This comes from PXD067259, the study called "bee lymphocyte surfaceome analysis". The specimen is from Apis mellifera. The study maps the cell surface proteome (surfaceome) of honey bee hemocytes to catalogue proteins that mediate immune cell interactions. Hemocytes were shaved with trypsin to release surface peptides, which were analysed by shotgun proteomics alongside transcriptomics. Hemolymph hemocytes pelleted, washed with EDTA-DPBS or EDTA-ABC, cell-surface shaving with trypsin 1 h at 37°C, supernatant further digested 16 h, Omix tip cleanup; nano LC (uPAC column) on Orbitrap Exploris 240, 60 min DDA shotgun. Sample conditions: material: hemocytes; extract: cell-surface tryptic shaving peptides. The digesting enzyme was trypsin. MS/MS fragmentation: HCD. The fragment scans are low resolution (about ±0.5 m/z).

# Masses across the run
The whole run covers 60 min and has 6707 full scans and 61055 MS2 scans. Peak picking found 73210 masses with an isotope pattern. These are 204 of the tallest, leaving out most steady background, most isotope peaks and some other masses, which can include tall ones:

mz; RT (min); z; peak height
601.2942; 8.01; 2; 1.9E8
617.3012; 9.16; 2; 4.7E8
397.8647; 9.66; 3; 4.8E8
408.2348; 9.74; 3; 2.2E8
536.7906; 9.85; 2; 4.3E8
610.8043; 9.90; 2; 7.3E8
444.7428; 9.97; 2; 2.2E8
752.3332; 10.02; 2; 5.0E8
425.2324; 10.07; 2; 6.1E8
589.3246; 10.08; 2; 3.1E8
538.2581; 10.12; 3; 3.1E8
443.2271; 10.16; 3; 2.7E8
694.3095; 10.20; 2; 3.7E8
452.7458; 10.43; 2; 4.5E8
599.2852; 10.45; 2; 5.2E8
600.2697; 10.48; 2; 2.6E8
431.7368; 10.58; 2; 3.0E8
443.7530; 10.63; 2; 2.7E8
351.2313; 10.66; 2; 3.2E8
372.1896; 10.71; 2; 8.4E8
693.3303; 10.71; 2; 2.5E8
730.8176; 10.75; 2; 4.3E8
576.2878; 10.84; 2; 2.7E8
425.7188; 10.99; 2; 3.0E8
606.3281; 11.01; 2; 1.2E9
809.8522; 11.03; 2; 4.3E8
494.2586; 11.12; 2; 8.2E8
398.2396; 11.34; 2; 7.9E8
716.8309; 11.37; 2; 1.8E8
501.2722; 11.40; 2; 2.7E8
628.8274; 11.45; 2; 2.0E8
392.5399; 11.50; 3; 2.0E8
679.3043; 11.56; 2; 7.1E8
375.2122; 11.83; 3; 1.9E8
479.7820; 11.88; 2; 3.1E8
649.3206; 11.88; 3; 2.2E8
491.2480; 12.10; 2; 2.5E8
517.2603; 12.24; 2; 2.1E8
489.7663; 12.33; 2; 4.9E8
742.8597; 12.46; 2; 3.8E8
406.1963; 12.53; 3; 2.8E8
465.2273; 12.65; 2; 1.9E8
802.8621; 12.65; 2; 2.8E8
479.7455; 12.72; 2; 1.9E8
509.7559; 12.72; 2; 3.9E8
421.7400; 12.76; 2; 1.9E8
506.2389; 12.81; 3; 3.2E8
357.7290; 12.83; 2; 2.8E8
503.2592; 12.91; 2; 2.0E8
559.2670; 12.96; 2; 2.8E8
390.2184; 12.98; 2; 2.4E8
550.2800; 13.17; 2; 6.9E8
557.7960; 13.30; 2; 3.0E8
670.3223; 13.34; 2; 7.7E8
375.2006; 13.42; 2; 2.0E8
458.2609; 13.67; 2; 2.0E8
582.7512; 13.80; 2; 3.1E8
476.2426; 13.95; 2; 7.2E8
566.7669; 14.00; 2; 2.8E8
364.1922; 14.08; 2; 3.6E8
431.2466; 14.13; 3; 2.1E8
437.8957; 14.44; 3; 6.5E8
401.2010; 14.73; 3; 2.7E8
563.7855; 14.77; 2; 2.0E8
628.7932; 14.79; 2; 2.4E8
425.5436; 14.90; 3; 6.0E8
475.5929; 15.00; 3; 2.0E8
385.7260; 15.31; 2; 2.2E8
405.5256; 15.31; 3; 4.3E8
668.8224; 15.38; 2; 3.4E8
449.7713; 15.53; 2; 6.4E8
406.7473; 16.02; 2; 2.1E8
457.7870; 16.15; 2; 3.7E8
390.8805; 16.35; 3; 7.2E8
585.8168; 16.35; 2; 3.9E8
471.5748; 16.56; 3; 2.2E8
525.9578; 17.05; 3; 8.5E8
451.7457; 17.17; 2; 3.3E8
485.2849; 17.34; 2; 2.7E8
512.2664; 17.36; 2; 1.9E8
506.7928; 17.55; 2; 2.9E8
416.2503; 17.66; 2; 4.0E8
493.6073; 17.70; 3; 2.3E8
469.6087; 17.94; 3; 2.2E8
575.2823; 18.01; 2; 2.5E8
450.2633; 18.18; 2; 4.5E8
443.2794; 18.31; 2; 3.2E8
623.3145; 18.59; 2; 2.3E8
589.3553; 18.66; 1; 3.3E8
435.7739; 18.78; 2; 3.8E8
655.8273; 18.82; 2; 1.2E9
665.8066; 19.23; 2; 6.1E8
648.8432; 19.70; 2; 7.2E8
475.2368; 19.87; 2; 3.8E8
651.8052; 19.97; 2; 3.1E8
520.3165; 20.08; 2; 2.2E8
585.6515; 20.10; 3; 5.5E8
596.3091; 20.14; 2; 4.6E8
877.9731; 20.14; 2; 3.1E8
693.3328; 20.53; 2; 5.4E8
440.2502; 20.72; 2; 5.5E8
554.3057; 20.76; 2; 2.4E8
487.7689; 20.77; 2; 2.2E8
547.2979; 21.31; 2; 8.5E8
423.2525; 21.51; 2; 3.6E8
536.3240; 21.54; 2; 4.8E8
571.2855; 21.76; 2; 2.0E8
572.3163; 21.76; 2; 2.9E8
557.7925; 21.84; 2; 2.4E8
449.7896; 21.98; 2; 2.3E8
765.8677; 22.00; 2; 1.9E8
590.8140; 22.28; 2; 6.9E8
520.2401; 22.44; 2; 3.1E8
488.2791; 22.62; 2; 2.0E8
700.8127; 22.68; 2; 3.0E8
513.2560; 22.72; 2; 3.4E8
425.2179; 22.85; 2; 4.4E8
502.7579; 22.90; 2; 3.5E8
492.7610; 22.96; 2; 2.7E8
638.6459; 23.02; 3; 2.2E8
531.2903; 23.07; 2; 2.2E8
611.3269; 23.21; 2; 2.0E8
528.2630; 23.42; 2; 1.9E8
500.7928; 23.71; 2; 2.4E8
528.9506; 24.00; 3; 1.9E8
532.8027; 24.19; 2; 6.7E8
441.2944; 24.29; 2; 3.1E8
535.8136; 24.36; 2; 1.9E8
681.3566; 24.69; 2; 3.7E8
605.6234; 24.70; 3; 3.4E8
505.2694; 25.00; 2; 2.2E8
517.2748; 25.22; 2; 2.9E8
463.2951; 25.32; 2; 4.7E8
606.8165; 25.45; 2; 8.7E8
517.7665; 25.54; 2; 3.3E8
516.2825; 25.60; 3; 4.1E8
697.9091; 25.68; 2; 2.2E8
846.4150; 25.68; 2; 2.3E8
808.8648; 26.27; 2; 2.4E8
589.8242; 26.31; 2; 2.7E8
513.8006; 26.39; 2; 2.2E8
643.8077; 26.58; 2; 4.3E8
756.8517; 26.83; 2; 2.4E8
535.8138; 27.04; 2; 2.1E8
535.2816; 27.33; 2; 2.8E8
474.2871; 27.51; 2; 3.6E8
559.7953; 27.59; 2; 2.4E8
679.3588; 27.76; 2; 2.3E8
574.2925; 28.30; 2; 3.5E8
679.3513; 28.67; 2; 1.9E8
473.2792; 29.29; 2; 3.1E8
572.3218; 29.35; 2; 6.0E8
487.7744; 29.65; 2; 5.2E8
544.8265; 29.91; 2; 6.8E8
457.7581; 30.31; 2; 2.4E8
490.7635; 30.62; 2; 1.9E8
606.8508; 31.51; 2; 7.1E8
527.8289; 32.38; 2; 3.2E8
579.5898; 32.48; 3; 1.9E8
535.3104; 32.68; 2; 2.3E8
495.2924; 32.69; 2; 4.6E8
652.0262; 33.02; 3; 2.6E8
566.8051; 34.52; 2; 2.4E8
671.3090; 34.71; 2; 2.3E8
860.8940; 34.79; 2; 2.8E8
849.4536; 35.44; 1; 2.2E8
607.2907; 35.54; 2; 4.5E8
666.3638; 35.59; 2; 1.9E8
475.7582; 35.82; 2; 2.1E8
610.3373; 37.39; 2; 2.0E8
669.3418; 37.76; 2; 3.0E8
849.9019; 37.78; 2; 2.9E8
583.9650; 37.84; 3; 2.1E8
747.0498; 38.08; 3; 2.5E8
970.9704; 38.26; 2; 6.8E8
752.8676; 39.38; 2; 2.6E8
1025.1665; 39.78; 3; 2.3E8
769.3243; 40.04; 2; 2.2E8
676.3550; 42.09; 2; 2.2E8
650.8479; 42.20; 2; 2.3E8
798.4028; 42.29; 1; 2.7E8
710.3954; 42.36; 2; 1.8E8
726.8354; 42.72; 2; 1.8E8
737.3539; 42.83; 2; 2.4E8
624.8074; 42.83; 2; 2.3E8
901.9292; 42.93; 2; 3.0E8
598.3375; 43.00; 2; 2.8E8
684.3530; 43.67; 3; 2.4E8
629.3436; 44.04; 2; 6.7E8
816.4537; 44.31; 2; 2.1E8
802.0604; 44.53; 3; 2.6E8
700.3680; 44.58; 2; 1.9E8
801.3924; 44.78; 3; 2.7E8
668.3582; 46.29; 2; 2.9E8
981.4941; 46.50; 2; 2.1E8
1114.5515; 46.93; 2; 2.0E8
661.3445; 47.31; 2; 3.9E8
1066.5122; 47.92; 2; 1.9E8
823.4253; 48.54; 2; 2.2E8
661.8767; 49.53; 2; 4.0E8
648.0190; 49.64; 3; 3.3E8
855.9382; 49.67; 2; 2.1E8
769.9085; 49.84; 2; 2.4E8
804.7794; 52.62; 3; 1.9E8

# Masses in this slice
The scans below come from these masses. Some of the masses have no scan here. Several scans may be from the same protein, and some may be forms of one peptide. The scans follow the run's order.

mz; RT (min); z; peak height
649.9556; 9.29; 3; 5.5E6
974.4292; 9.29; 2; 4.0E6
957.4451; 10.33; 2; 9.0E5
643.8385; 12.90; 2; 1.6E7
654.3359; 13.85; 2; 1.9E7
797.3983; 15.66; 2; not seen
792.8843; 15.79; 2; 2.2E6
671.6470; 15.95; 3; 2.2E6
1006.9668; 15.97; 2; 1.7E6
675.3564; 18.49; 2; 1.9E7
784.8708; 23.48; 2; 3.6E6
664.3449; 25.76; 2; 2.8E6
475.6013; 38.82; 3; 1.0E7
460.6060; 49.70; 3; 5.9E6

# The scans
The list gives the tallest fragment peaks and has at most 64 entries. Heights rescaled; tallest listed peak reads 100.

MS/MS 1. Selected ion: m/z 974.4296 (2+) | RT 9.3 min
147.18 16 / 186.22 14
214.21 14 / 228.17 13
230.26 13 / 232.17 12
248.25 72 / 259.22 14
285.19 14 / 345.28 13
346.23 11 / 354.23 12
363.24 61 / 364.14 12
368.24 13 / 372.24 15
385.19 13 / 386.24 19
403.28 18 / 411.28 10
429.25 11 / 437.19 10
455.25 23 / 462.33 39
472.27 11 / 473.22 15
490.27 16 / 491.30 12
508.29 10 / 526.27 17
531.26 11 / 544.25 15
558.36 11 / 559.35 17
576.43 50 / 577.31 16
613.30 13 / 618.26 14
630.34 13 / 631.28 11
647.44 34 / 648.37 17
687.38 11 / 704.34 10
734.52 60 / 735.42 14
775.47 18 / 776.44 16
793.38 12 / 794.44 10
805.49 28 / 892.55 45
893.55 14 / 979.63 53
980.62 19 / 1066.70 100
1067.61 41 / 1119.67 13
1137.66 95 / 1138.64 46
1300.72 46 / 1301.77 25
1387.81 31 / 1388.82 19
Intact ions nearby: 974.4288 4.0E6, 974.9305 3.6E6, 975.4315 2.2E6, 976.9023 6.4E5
What each peak is: 147.18 = y1 +K; 248.25 = y2 +T; 363.24 = y3 +D; 462.33 = y4 +V; 576.43 = y5 +N; 647.44 = y6 +A; 734.52 = y7 +S; 805.49 = y8 +A; 892.55 = y9 +S; 979.63 = y10 +S; 490.27 = y10++; 1066.70 = y11 +S; 1137.66 = y12 +A; 1300.72 = y13 +Y; 1387.81 = y14 +S; 648.37 = b8; 230.26 = y2-H2O; 345.28 = y3-H2O; 558.36 = y5-H2O; 559.35 = y5-NH3; 1119.67 = y12-H2O; 228.17 = b3-H2O; 285.19 = b4-H2O; 372.24 = b5-H2O; 429.25 = b6-H2O; 544.25 = b7-NH3; 630.34 = b8-H2O; 793.38 = b9-H2O; 364.14 = y3 iso1; 577.31 = y5 iso1; 735.42 = y7 iso1; 893.55 = y9 iso1; 980.62 = y10 iso1; 1067.61 = y11 iso1; 1138.64 = y12 iso1; 1301.77 = y13 iso1; 1388.82 = y14 iso1
Candidate: ASSGSGNSYASSSASANVDTK [high]
From: Fibroin heavy chain isoform X5 (LOC726750, A0A7M7LIH9)

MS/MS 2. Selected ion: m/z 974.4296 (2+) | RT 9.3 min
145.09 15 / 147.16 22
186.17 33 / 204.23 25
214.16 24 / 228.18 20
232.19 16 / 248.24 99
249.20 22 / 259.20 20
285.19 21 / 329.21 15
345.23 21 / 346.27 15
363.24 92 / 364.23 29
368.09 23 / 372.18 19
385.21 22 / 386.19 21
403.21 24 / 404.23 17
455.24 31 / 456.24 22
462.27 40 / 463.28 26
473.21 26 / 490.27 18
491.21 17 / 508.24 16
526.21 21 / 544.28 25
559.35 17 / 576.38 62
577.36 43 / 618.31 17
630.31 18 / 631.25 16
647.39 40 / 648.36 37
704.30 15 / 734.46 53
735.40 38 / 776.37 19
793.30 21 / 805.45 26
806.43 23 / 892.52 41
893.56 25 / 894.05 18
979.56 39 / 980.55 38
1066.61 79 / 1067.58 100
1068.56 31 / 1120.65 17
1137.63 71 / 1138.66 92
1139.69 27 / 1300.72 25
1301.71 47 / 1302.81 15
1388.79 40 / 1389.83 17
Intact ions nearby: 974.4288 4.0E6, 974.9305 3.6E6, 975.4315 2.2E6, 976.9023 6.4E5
Same precursor as scan 1 and at about the same time. The peaks in common include that scan's y7, y8, y9, y10, y10++, y11, y12 and y13.
What each peak is: 147.16 = y1 +K; 248.24 = y2 +T; 363.24 = y3 +D; 462.27 = y4 +V; 576.38 = y5 +N; 647.39 = y6 +A; 734.46 = y7 +S; 805.45 = y8 +A; 892.52 = y9 +S; 979.56 = y10 +S; 490.27 = y10++; 1066.61 = y11 +S; 1137.63 = y12 +A; 1300.72 = y13 +Y; 1301.71 = b15; 345.23 = y3-H2O; 559.35 = y5-NH3; 1120.65 = y12-NH3; 228.18 = b3-H2O; 285.19 = b4-H2O; 372.18 = b5-H2O; 544.28 = b7-NH3; 630.31 = b8-H2O; 793.30 = b9-H2O; 364.23 = y3 iso1; 893.56 = y9 iso1; 1302.81 = b15 iso1
Candidate: ASSGSGNSYASSSASANVDTK [high]
From: Fibroin heavy chain isoform X5 (LOC726750, A0A7M7LIH9)

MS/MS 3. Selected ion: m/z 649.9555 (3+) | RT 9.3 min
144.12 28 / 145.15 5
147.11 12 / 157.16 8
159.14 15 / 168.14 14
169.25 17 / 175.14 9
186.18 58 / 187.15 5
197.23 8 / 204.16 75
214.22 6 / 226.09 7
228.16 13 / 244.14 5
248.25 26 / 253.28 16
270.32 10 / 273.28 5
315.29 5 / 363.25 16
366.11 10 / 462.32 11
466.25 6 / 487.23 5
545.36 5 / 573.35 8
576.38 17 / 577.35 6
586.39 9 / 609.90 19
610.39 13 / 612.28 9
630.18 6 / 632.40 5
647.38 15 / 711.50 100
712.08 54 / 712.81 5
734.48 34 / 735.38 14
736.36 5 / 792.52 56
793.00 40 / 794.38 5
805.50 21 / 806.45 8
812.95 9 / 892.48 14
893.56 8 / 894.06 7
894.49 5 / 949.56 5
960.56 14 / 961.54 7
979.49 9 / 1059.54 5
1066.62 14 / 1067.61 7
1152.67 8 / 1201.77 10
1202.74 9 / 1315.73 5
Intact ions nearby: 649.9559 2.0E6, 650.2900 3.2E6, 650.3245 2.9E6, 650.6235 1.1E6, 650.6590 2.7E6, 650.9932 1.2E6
Same neutral mass as scan 1, in a different charge state and at about the same time. Recurring here: scan 1's y4, y5, y6, y7, y8, y9, y10 and y11.
What each peak is: 147.11 = y1 +K; 248.25 = y2 +T; 363.25 = y3 +D; 462.32 = y4 +V; 576.38 = y5 +N; 647.38 = y6 +A; 734.48 = y7 +S; 805.50 = y8 +A; 892.48 = y9 +S; 979.49 = y10 +S; 1066.62 = y11 +S; 159.14 = b2 +AS; 228.16 = b3-H2O; 794.38 = b9-NH3; 577.35 = y5 iso1; 735.38 = y7 iso1; 806.45 = y8 iso1; 893.56 = y9 iso1; 1067.61 = y11 iso1
Candidate: ASSGSGNSYASSSASANVDTK [high]
From: Fibroin heavy chain isoform X5 (LOC726750, A0A7M7LIH9)

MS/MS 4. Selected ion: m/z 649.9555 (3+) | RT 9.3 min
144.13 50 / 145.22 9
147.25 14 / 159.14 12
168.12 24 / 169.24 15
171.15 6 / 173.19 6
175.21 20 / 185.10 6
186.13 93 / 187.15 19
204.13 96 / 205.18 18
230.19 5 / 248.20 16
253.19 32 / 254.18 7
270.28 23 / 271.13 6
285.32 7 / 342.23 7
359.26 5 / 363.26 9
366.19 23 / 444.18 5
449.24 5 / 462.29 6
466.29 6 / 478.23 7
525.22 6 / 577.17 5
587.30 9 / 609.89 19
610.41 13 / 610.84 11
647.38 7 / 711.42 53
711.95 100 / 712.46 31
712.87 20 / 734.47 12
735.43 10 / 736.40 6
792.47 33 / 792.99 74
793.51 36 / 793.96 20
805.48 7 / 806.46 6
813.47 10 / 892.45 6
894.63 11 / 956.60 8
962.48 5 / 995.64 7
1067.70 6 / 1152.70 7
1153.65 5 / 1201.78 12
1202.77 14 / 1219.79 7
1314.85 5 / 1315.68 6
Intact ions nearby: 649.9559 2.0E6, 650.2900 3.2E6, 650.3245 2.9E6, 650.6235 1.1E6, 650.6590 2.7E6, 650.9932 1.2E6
The same precursor as scan 3 and at about the same time. Shared peaks include that scan's y1, y2, y3, y4, y6, y7, y8 and y9.
What each peak is: 147.25 = y1 +K; 248.20 = y2 +T; 363.26 = y3 +D; 462.29 = y4 +V; 647.38 = y6 +AN; 734.47 = y7 +S; 805.48 = y8 +A; 892.45 = y9 +S; 159.14 = b2 +AS; 793.51 = b18++; 230.19 = y2-H2O; 444.18 = y4-H2O; 962.48 = y10-NH3
Candidate: ASSGSGNSYASSSASANVDTK [fairly high]
From: Fibroin heavy chain isoform X5 (LOC726750, A0A7M7LIH9)

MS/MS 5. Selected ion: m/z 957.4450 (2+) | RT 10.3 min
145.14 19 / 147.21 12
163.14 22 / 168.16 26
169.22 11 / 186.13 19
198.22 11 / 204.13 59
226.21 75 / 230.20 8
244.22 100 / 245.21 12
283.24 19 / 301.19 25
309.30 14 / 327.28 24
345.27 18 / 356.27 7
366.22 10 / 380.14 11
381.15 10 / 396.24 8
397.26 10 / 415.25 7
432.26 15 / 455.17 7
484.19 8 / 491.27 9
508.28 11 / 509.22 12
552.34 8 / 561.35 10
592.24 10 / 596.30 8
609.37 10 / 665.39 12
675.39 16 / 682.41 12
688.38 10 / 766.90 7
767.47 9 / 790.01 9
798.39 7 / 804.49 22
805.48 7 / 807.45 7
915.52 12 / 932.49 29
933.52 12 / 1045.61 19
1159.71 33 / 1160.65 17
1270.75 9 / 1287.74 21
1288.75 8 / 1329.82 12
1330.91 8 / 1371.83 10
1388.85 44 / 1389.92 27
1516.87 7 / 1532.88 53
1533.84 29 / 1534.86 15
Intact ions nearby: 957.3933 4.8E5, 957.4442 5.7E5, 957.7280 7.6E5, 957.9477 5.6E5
What each peak is: 147.21 = y1 +K; 244.22 = y2 +P; 345.27 = y3 +T; 432.26 = y4 +S; 561.35 = y5 +E; 675.39 = y6 +N; 804.49 = y7 +E; 932.49 = y8 +Q; 1045.61 = y9 +L; 1159.71 = y10 +N; 1287.74 = y11 +Q; 1388.85 = y12 +T; 1516.87 = y13 +Q; 807.45 = y14++ +P; 301.19 = b3 +EGN; 226.21 = y2-H2O; 327.28 = y3-H2O; 415.25 = y4-NH3; 915.52 = y8-NH3; 1270.75 = y11-NH3; 798.39 = y14-H2O++; 283.24 = b3-H2O; 380.14 = b4-H2O; 508.28 = b5-H2O; 509.22 = b5-NH3; 609.37 = b6-H2O; 805.48 = y7 iso1; 933.52 = y8 iso1; 1160.65 = y10 iso1; 1288.75 = y11 iso1; 1389.92 = y12 iso1
Candidate: EGNPQTQNLQENESTPK [high]
From: Splicing factor, arginine/serine-rich 15 (LOC409283, A0A7M7MGS9)

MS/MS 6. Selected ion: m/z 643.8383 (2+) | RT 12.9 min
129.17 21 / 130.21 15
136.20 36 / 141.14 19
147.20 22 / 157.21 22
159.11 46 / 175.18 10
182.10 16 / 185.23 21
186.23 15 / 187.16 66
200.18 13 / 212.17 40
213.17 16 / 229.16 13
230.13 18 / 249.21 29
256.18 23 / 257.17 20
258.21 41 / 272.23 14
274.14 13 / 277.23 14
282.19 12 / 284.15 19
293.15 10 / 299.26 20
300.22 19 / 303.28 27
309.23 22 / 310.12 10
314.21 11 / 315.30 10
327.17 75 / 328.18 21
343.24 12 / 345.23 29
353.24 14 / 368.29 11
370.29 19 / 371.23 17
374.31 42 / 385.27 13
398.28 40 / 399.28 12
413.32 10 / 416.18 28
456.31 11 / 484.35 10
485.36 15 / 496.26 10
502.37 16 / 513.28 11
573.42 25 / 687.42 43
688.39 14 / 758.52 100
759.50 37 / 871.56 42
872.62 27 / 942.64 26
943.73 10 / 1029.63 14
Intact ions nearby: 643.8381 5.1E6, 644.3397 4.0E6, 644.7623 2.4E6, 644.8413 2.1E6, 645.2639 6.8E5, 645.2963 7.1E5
What each peak is: 147.20 = y1 +K; 303.28 = y3 +GV; 374.31 = y4 +A; 502.37 = y5 +Q; 573.42 = y6 +A; 687.42 = y7 +N; 758.52 = y8 +A; 871.56 = y9 +I; 942.64 = y10 +A; 1029.63 = y11 +S; 187.16 = b2 +AD; 258.21 = b3 +A; 345.23 = b4 +S; 416.18 = b5 +A; 129.17 = y1-H2O; 484.35 = y5-H2O; 485.36 = y5-NH3; 327.17 = b4-H2O; 398.28 = b5-H2O; 159.11 = a2; 230.13 = a3; 399.28 = b5-H2O iso1; 688.39 = y7 iso1; 759.50 = y8 iso1; 872.62 = y9 iso1; 943.73 = y10 iso1
Candidate: ADASAIANAQAGVK [high]
From: Fibroin heavy chain isoform X5 (LOC726750, A0A7M7LIH9)

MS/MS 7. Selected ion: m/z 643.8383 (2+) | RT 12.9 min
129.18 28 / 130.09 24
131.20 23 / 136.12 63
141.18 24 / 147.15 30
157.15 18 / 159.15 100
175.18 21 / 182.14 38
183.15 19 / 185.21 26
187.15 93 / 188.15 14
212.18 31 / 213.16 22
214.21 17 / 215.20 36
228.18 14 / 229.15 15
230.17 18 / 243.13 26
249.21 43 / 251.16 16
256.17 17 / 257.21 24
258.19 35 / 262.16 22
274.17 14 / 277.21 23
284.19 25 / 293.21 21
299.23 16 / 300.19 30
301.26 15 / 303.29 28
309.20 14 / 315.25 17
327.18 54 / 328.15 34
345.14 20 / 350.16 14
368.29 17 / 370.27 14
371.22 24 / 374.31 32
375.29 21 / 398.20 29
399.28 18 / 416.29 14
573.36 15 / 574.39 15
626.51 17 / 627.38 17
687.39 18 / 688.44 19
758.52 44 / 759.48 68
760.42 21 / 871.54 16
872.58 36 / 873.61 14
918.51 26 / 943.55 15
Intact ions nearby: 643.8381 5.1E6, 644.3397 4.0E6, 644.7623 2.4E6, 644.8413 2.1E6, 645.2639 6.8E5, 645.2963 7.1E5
The same precursor as scan 6 and at about the same time. Shared peaks include scan 6's b5, y1, y3, y4, y6, y7, y8 and y9.
What each peak is: 147.15 = y1 +K; 303.29 = y3 +GV; 374.31 = y4 +A; 573.36 = y6 +AQ; 687.39 = y7 +N; 758.52 = y8 +A; 871.54 = y9 +I; 187.15 = b2 +AD; 258.19 = b3 +A; 345.14 = b4 +S; 416.29 = b5 +A; 129.18 = y1-H2O; 327.18 = b4-H2O; 398.20 = b5-H2O; 159.15 = a2; 230.17 = a3
Candidate: ADASAIANAQAGVK [high]
From: Fibroin heavy chain isoform X5 (LOC726750, A0A7M7LIH9)

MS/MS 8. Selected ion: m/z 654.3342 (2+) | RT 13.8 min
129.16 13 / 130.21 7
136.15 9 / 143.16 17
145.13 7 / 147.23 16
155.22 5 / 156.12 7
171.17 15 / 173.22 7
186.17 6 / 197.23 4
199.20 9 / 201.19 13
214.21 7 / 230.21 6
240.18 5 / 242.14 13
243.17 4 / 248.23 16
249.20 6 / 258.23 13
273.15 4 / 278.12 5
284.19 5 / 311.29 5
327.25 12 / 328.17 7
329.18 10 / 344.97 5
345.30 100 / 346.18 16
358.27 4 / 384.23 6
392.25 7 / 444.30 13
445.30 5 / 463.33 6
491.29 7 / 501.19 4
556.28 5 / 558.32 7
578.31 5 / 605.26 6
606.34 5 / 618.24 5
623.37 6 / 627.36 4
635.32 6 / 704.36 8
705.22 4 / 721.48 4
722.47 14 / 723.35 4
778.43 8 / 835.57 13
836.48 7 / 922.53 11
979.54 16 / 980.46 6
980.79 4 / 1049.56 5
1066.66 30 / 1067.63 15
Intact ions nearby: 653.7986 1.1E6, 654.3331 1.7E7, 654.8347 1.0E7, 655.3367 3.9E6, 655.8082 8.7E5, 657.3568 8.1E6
What each peak is: 147.23 = y1 +K; 248.23 = y2 +T; 345.30 = y3 +P; 444.30 = y4 +V; 558.32 = y5 +N; 721.48 = y6 +Y; 778.43 = y7 +G; 835.57 = y8 +G; 922.53 = y9 +S; 979.54 = y10 +G; 1066.66 = y11 +S; 129.16 = b2 +AG; 242.14 = b3 +I; 329.18 = b4 +S; 230.21 = y2-H2O; 327.25 = y3-H2O; 704.36 = y6-NH3; 1049.56 = y11-NH3; 311.29 = b4-H2O; 214.21 = a3; 358.27 = a5; 136.15 = imm Y; 705.22 = y6-NH3 iso1; 980.46 = y10 iso1; 1067.63 = y11 iso1
Candidate: AGISGSGGYNVPTK [high]
From: Fibroin heavy chain isoform X5 (LOC726750, A0A7M7LIH9)

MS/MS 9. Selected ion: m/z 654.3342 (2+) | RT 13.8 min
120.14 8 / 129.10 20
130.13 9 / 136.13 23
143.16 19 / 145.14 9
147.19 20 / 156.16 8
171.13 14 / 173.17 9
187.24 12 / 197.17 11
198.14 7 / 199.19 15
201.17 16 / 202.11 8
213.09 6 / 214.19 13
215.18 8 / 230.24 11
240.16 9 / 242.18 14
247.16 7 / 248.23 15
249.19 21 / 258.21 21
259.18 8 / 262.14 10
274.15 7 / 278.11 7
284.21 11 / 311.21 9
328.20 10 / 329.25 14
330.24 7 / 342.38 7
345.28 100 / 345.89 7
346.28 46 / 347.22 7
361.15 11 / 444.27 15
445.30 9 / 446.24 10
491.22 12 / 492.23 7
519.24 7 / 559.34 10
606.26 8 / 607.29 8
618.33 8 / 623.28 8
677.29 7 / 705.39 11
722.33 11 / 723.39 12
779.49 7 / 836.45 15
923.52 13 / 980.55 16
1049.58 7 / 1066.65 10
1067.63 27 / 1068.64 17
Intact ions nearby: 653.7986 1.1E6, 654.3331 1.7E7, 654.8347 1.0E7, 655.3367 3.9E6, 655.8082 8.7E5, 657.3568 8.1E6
The same precursor as scan 8 and at about the same time. The peaks in common include scan 8's b2, b3, b4, y1, y2, y3, y4 and y11.
What each peak is: 147.19 = y1 +K; 248.23 = y2 +T; 345.28 = y3 +P; 444.27 = y4 +V; 1066.65 = y11; 129.10 = b2 +AG; 242.18 = b3 +I; 329.25 = b4 +S; 230.24 = y2-H2O; 328.20 = y3-NH3; 1049.58 = y11-NH3; 311.21 = b4-H2O; 214.19 = a3; 559.34 = a8; 836.45 = a10; 136.13 = imm Y
Candidate: AGISGSGGYNVPTK [high]
From: Fibroin heavy chain isoform X5 (LOC726750, A0A7M7LIH9)

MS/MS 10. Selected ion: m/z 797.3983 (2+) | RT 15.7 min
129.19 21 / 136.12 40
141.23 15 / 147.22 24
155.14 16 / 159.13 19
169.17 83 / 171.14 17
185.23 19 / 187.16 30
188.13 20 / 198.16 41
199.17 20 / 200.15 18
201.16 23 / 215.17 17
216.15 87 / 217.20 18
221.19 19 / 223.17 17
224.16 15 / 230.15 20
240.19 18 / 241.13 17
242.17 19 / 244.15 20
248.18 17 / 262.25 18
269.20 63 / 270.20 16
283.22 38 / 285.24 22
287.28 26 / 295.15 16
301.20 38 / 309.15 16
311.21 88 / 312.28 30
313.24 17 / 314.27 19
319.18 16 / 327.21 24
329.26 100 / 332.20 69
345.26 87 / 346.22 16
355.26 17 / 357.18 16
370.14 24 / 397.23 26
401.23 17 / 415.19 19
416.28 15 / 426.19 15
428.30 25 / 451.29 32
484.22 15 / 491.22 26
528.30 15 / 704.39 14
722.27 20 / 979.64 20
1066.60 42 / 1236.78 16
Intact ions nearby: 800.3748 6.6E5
Relative to scan 8, this peptide measures about 286.13 Da heavier. Shared peaks include that scan's b2, y1, y2, y3, y10 and y11. Shifted by that mass: that scan's b3 to 528.30 (b7 here).
What each peak is: 147.22 = y1 +K; 248.18 = y2 +T; 345.26 = y3 +P; 979.64 = y10; 1066.60 = y11 +S; 1236.78 = y13 +GI; 129.19 = b2 +AG; 200.15 = b3 +A; 287.28 = b4 +S; 415.19 = b6 +AG; 528.30 = b7 +I; 269.20 = b4-H2O; 397.23 = b6-H2O; 136.12 = imm Y
Candidate: AGASAGISGSGGYNVPTK [high]
From: Fibroin heavy chain isoform X5 (LOC726750, A0A7M7LIH9)

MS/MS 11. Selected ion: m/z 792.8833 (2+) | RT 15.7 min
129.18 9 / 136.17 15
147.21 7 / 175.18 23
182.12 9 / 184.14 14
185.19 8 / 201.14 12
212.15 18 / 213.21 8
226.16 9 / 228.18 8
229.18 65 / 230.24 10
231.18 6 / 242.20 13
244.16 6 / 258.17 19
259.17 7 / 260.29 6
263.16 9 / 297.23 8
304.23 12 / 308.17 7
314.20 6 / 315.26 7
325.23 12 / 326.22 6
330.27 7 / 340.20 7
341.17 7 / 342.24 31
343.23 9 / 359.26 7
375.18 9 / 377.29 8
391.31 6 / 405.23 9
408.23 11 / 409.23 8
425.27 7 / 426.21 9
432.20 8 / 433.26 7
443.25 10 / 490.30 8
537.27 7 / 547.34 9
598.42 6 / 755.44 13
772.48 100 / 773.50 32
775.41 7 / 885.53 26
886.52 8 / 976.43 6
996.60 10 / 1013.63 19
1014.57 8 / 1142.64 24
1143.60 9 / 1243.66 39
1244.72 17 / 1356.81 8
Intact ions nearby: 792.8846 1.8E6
What each peak is: 175.18 = y1 +R; 304.23 = y2 +E; 433.26 = y3 +E; 547.34 = y4 +N; 772.48 = y6 +PQ; 885.53 = y7 +L; 1013.63 = y8 +Q; 1142.64 = y9 +E; 1243.66 = y10 +T; 1356.81 = y11 +L; 229.18 = b2 +NN; 342.24 = b3 +L; 443.25 = b4 +T; 755.44 = y6-NH3; 996.60 = y8-NH3; 212.15 = b2-NH3; 325.23 = b3-NH3; 425.27 = b4-H2O; 426.21 = b4-NH3; 201.14 = a2; 314.20 = a3; 773.50 = y6 iso1; 886.52 = y7 iso1; 1014.57 = y8 iso1; 1143.60 = y9 iso1; 1244.72 = y10 iso1
Candidate: NNLTEQLPQNEER [high]
From: Splicing factor, arginine/serine-rich 15 (LOC409283, A0A7M7MGS9)

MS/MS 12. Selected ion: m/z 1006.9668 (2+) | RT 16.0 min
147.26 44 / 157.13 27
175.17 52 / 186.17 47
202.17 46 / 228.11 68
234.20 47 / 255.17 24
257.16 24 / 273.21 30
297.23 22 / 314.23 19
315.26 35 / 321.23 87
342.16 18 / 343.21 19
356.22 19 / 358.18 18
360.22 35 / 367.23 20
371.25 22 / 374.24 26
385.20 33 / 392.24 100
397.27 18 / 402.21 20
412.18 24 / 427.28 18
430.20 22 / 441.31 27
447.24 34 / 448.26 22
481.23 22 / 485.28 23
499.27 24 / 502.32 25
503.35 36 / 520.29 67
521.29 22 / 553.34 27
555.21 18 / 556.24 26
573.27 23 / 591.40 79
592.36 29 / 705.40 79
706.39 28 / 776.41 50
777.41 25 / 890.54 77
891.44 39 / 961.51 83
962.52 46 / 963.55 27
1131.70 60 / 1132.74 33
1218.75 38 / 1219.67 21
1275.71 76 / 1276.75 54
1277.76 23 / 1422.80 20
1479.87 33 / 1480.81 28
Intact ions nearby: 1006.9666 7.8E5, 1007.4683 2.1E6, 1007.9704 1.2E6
What each peak is: 147.26 = y1 +K; 234.20 = y2 +S; 321.23 = y3 +S; 392.24 = y4 +A; 520.29 = y5 +Q; 591.40 = y6 +A; 705.40 = y7 +N; 776.41 = y8 +A; 890.54 = y9 +N; 961.51 = y10 +A; 1131.70 = y12 +GL; 1218.75 = y13 +S; 1275.71 = y14 +G; 1422.80 = y15 +F; 1479.87 = y16 +G; 175.17 = b2 +SS; 360.22 = b4 +AN; 447.24 = b5 +S; 374.24 = y4-H2O; 502.32 = y5-H2O; 503.35 = y5-NH3; 157.13 = b2-H2O; 228.11 = b3-H2O; 342.16 = b4-H2O; 343.21 = b4-NH3; 430.20 = b5-NH3; 573.27 = b7-H2O; 521.29 = y5 iso1; 592.36 = y6 iso1; 706.39 = y7 iso1; 891.44 = y9 iso1; 962.52 = y10 iso1; 1132.74 = y12 iso1; 1219.67 = y13 iso1; 1276.75 = y14 iso1; 1480.81 = y16 iso1
Candidate: SSANSSGFGSGLANANAQASSK [high]
From: Fibroin heavy chain isoform X5 (LOC726750, A0A7M7LIH9)

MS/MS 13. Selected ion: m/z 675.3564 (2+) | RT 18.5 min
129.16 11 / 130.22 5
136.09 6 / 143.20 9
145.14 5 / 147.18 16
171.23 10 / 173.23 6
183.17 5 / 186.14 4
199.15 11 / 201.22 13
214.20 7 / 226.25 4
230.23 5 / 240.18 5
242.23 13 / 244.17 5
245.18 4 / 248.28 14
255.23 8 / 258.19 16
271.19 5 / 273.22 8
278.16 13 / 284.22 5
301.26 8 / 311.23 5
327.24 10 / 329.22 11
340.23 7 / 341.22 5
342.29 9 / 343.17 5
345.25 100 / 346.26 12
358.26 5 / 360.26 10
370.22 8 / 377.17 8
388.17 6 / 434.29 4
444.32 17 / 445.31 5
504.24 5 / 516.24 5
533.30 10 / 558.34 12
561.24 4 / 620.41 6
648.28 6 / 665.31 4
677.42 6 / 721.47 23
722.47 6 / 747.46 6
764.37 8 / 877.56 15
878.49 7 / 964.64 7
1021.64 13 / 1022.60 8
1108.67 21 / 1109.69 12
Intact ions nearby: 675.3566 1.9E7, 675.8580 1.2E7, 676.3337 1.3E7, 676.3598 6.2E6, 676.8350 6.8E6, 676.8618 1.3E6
What each peak is: 147.18 = y1 +K; 248.28 = y2 +T; 345.25 = y3 +P; 444.32 = y4 +V; 558.34 = y5 +N; 721.47 = y6 +Y; 877.56 = y8 +GV; 964.64 = y9 +S; 1021.64 = y10 +G; 1108.67 = y11 +S; 129.16 = b2 +AG; 242.23 = b3 +I; 329.22 = b4 +S; 230.23 = y2-H2O; 327.24 = y3-H2O; 311.23 = b4-H2O; 214.20 = a3; 301.26 = a4; 358.26 = a5; 136.09 = imm Y; 722.47 = y6 iso1; 1022.60 = y10 iso1; 1109.69 = y11 iso1
Candidate: AGISGSGVYNVPTK [high]
From: Fibroin heavy chain isoform X5 (LOC726750, A0A7M7LIH9)

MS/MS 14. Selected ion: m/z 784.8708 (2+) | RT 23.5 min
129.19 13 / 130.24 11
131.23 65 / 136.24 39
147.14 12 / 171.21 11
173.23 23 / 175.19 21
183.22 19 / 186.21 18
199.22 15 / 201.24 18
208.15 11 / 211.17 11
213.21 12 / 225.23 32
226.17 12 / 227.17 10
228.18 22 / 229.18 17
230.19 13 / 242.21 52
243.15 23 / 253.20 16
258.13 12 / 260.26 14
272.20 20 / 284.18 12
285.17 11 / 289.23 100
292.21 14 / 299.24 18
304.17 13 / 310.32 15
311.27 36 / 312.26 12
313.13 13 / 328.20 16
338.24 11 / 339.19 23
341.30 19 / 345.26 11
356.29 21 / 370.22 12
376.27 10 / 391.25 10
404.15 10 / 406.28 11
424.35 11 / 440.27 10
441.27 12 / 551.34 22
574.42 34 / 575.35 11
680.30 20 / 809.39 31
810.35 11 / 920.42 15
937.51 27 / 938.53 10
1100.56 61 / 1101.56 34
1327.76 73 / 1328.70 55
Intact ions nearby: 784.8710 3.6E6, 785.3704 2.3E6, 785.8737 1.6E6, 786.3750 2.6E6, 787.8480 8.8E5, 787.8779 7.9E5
What each peak is: 175.19 = y1 +R; 289.23 = y2 +N; 404.15 = y3 +D; 551.34 = y4 +F; 680.30 = y5 +E; 809.39 = y6 +E; 937.51 = y7 +Q; 1100.56 = y8 +Y; 1327.76 = y11 +GGI; 242.21 = b2 +LQ; 299.24 = b3 +G; 356.29 = b4 +G; 272.20 = y2-NH3; 920.42 = y7-NH3; 225.23 = b2-NH3; 338.24 = b4-H2O; 339.19 = b4-NH3; 328.20 = a4; 441.27 = a5; 136.24 = imm Y; 810.35 = y6 iso1; 938.53 = y7 iso1; 1101.56 = y8 iso1; 1328.70 = y11 iso1
Candidate: LQGGIYQEEFDNR [high]
From: Splicing factor, arginine/serine-rich 15 (LOC409283, A0A7M7MGS9)

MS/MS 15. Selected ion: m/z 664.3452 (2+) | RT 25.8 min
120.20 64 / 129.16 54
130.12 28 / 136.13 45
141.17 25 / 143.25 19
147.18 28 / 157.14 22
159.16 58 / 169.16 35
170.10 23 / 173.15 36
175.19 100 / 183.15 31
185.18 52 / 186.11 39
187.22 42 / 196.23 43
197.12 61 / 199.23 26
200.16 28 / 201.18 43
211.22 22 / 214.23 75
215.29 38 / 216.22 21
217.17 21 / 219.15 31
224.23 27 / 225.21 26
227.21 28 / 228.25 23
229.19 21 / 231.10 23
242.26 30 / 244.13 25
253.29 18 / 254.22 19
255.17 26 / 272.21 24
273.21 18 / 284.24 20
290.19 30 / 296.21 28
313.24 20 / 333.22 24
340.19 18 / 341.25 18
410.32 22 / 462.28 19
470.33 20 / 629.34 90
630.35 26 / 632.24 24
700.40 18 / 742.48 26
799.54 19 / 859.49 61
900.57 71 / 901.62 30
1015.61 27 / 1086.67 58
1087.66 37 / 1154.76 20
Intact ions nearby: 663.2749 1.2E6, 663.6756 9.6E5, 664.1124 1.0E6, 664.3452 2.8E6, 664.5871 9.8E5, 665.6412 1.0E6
What each peak is: 175.19 = y1 +R; 290.19 = y2 +D; 629.34 = y5 +PLE; 742.48 = y6 +L; 900.57 = y8 +GT; 1015.61 = y9 +D; 1086.67 = y10 +A; 242.26 = b2 +QL; 313.24 = b3 +A; 157.14 = y1-H2O; 272.21 = y2-H2O; 224.23 = b2-H2O; 296.21 = b3-NH3; 410.32 = b4-H2O; 214.23 = a2; 630.35 = y5 iso1; 901.62 = y8 iso1; 1087.66 = y10 iso1
Candidate: QLADGTLPLEDR [high]
From: Splicing factor, arginine/serine-rich 15 (LOC409283, A0A7M7MGS9)

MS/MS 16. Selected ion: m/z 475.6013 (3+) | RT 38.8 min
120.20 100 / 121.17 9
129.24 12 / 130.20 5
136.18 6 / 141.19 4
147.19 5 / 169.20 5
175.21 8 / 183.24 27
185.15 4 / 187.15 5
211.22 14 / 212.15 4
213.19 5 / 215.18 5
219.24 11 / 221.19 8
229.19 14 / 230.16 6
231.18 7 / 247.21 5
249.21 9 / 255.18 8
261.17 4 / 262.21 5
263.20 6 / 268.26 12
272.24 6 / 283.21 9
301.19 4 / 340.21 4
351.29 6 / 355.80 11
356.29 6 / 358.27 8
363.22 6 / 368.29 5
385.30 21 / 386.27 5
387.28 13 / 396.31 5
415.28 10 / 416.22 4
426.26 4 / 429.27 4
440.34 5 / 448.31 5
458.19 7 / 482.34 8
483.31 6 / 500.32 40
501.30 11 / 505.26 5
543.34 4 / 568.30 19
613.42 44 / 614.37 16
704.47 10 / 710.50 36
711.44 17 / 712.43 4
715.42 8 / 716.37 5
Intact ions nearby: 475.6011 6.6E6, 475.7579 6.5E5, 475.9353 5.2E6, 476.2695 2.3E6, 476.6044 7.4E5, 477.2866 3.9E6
What each peak is: 147.19 = y1 +K; 715.42 = y6; 358.27 = y6++; 710.50 = b6; 355.80 = b6++; 711.44 = b6 iso1; 716.37 = y6 iso1
Candidate: YYLNGVDALRLK [medium]
From: N-terminal methionine N(alpha)-acetyltransferase NatC (LOC552341, A0A7M7GT64), if the peptide is right

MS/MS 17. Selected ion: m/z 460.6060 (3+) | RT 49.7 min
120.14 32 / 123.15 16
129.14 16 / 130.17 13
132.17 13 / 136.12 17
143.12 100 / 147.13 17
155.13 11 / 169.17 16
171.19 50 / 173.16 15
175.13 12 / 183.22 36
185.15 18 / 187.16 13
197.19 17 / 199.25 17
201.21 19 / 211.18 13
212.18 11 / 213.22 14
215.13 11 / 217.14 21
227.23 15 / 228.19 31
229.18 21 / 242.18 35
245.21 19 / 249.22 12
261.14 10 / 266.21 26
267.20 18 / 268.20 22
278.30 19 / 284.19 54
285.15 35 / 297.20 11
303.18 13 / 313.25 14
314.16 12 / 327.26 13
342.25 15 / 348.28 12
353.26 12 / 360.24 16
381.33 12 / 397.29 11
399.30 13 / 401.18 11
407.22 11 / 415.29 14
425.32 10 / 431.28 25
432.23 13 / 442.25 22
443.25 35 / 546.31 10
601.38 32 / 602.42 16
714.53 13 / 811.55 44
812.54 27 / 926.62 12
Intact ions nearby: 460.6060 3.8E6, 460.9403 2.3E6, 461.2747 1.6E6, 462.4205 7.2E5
What each peak is: 147.13 = y1 +K; 284.19 = y2 +H; 431.28 = y3 +F; 601.38 = y5 +GL; 714.53 = y6 +L; 811.55 = y7 +P; 926.62 = y8 +D; 171.19 = b2 +VA; 228.19 = b3 +G; 129.14 = y1-H2O; 266.21 = y2-H2O; 143.12 = a2; 313.25 = a4; 120.14 = imm F; 602.42 = y5 iso1; 812.54 = y7 iso1
Candidate: VAGLLDPLGLFHK [high]
From: Fibroin heavy chain isoform X5 (LOC726750, A0A7M7LIH9)

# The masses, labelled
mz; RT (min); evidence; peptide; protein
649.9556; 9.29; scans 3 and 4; ASSGSGNSYASSSASANVDTK; Fibroin heavy chain isoform X5 (A0A7M7LIH9)
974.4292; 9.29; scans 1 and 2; ASSGSGNSYASSSASANVDTK; Fibroin heavy chain isoform X5 (A0A7M7LIH9)
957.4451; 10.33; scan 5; EGNPQTQNLQENESTPK; Splicing factor, arginine/serine-rich 15 (A0A7M7MGS9)
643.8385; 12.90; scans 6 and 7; ADASAIANAQAGVK; Fibroin heavy chain isoform X5 (A0A7M7LIH9)
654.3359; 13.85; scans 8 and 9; AGISGSGGYNVPTK; Fibroin heavy chain isoform X5 (A0A7M7LIH9)
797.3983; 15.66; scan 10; AGASAGISGSGGYNVPTK; Fibroin heavy chain isoform X5 (A0A7M7LIH9)
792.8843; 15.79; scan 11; NNLTEQLPQNEER; Splicing factor, arginine/serine-rich 15 (A0A7M7MGS9)
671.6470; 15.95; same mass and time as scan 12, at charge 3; SSANSSGFGSGLANANAQASSK; Fibroin heavy chain isoform X5 (A0A7M7LIH9)
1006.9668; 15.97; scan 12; SSANSSGFGSGLANANAQASSK; Fibroin heavy chain isoform X5 (A0A7M7LIH9)
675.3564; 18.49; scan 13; AGISGSGVYNVPTK; Fibroin heavy chain isoform X5 (A0A7M7LIH9)
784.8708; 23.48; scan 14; LQGGIYQEEFDNR; Splicing factor, arginine/serine-rich 15 (A0A7M7MGS9)
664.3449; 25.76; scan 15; QLADGTLPLEDR; Splicing factor, arginine/serine-rich 15 (A0A7M7MGS9)
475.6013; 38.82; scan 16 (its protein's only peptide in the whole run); YYLNGVDALRLK (uncertain); N-terminal methionine N(alpha)-acetyltransferase NatC (A0A7M7GT64), if the peptide is right (rests on one peptide)
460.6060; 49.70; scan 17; VAGLLDPLGLFHK; Fibroin heavy chain isoform X5 (A0A7M7LIH9)

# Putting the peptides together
- Scans 1, 2, 3, 4, 6, 7, 8, 9, 10, 12, 13 and 17: 7 peptides of Fibroin heavy chain isoform X5 (LOC726750, A0A7M7LIH9). These scans cover residues 37-49, 105-118, 589-602, 625-642, 669-682 and 1132-1174 of its 1181 residues.
- Scans 5, 11, 14 and 15: 4 peptides of Splicing factor, arginine/serine-rich 15 (LOC409283, A0A7M7MGS9). These scans cover residues 931-943, 1024-1040, 1053-1064 and 1156-1168 of its 1479 residues.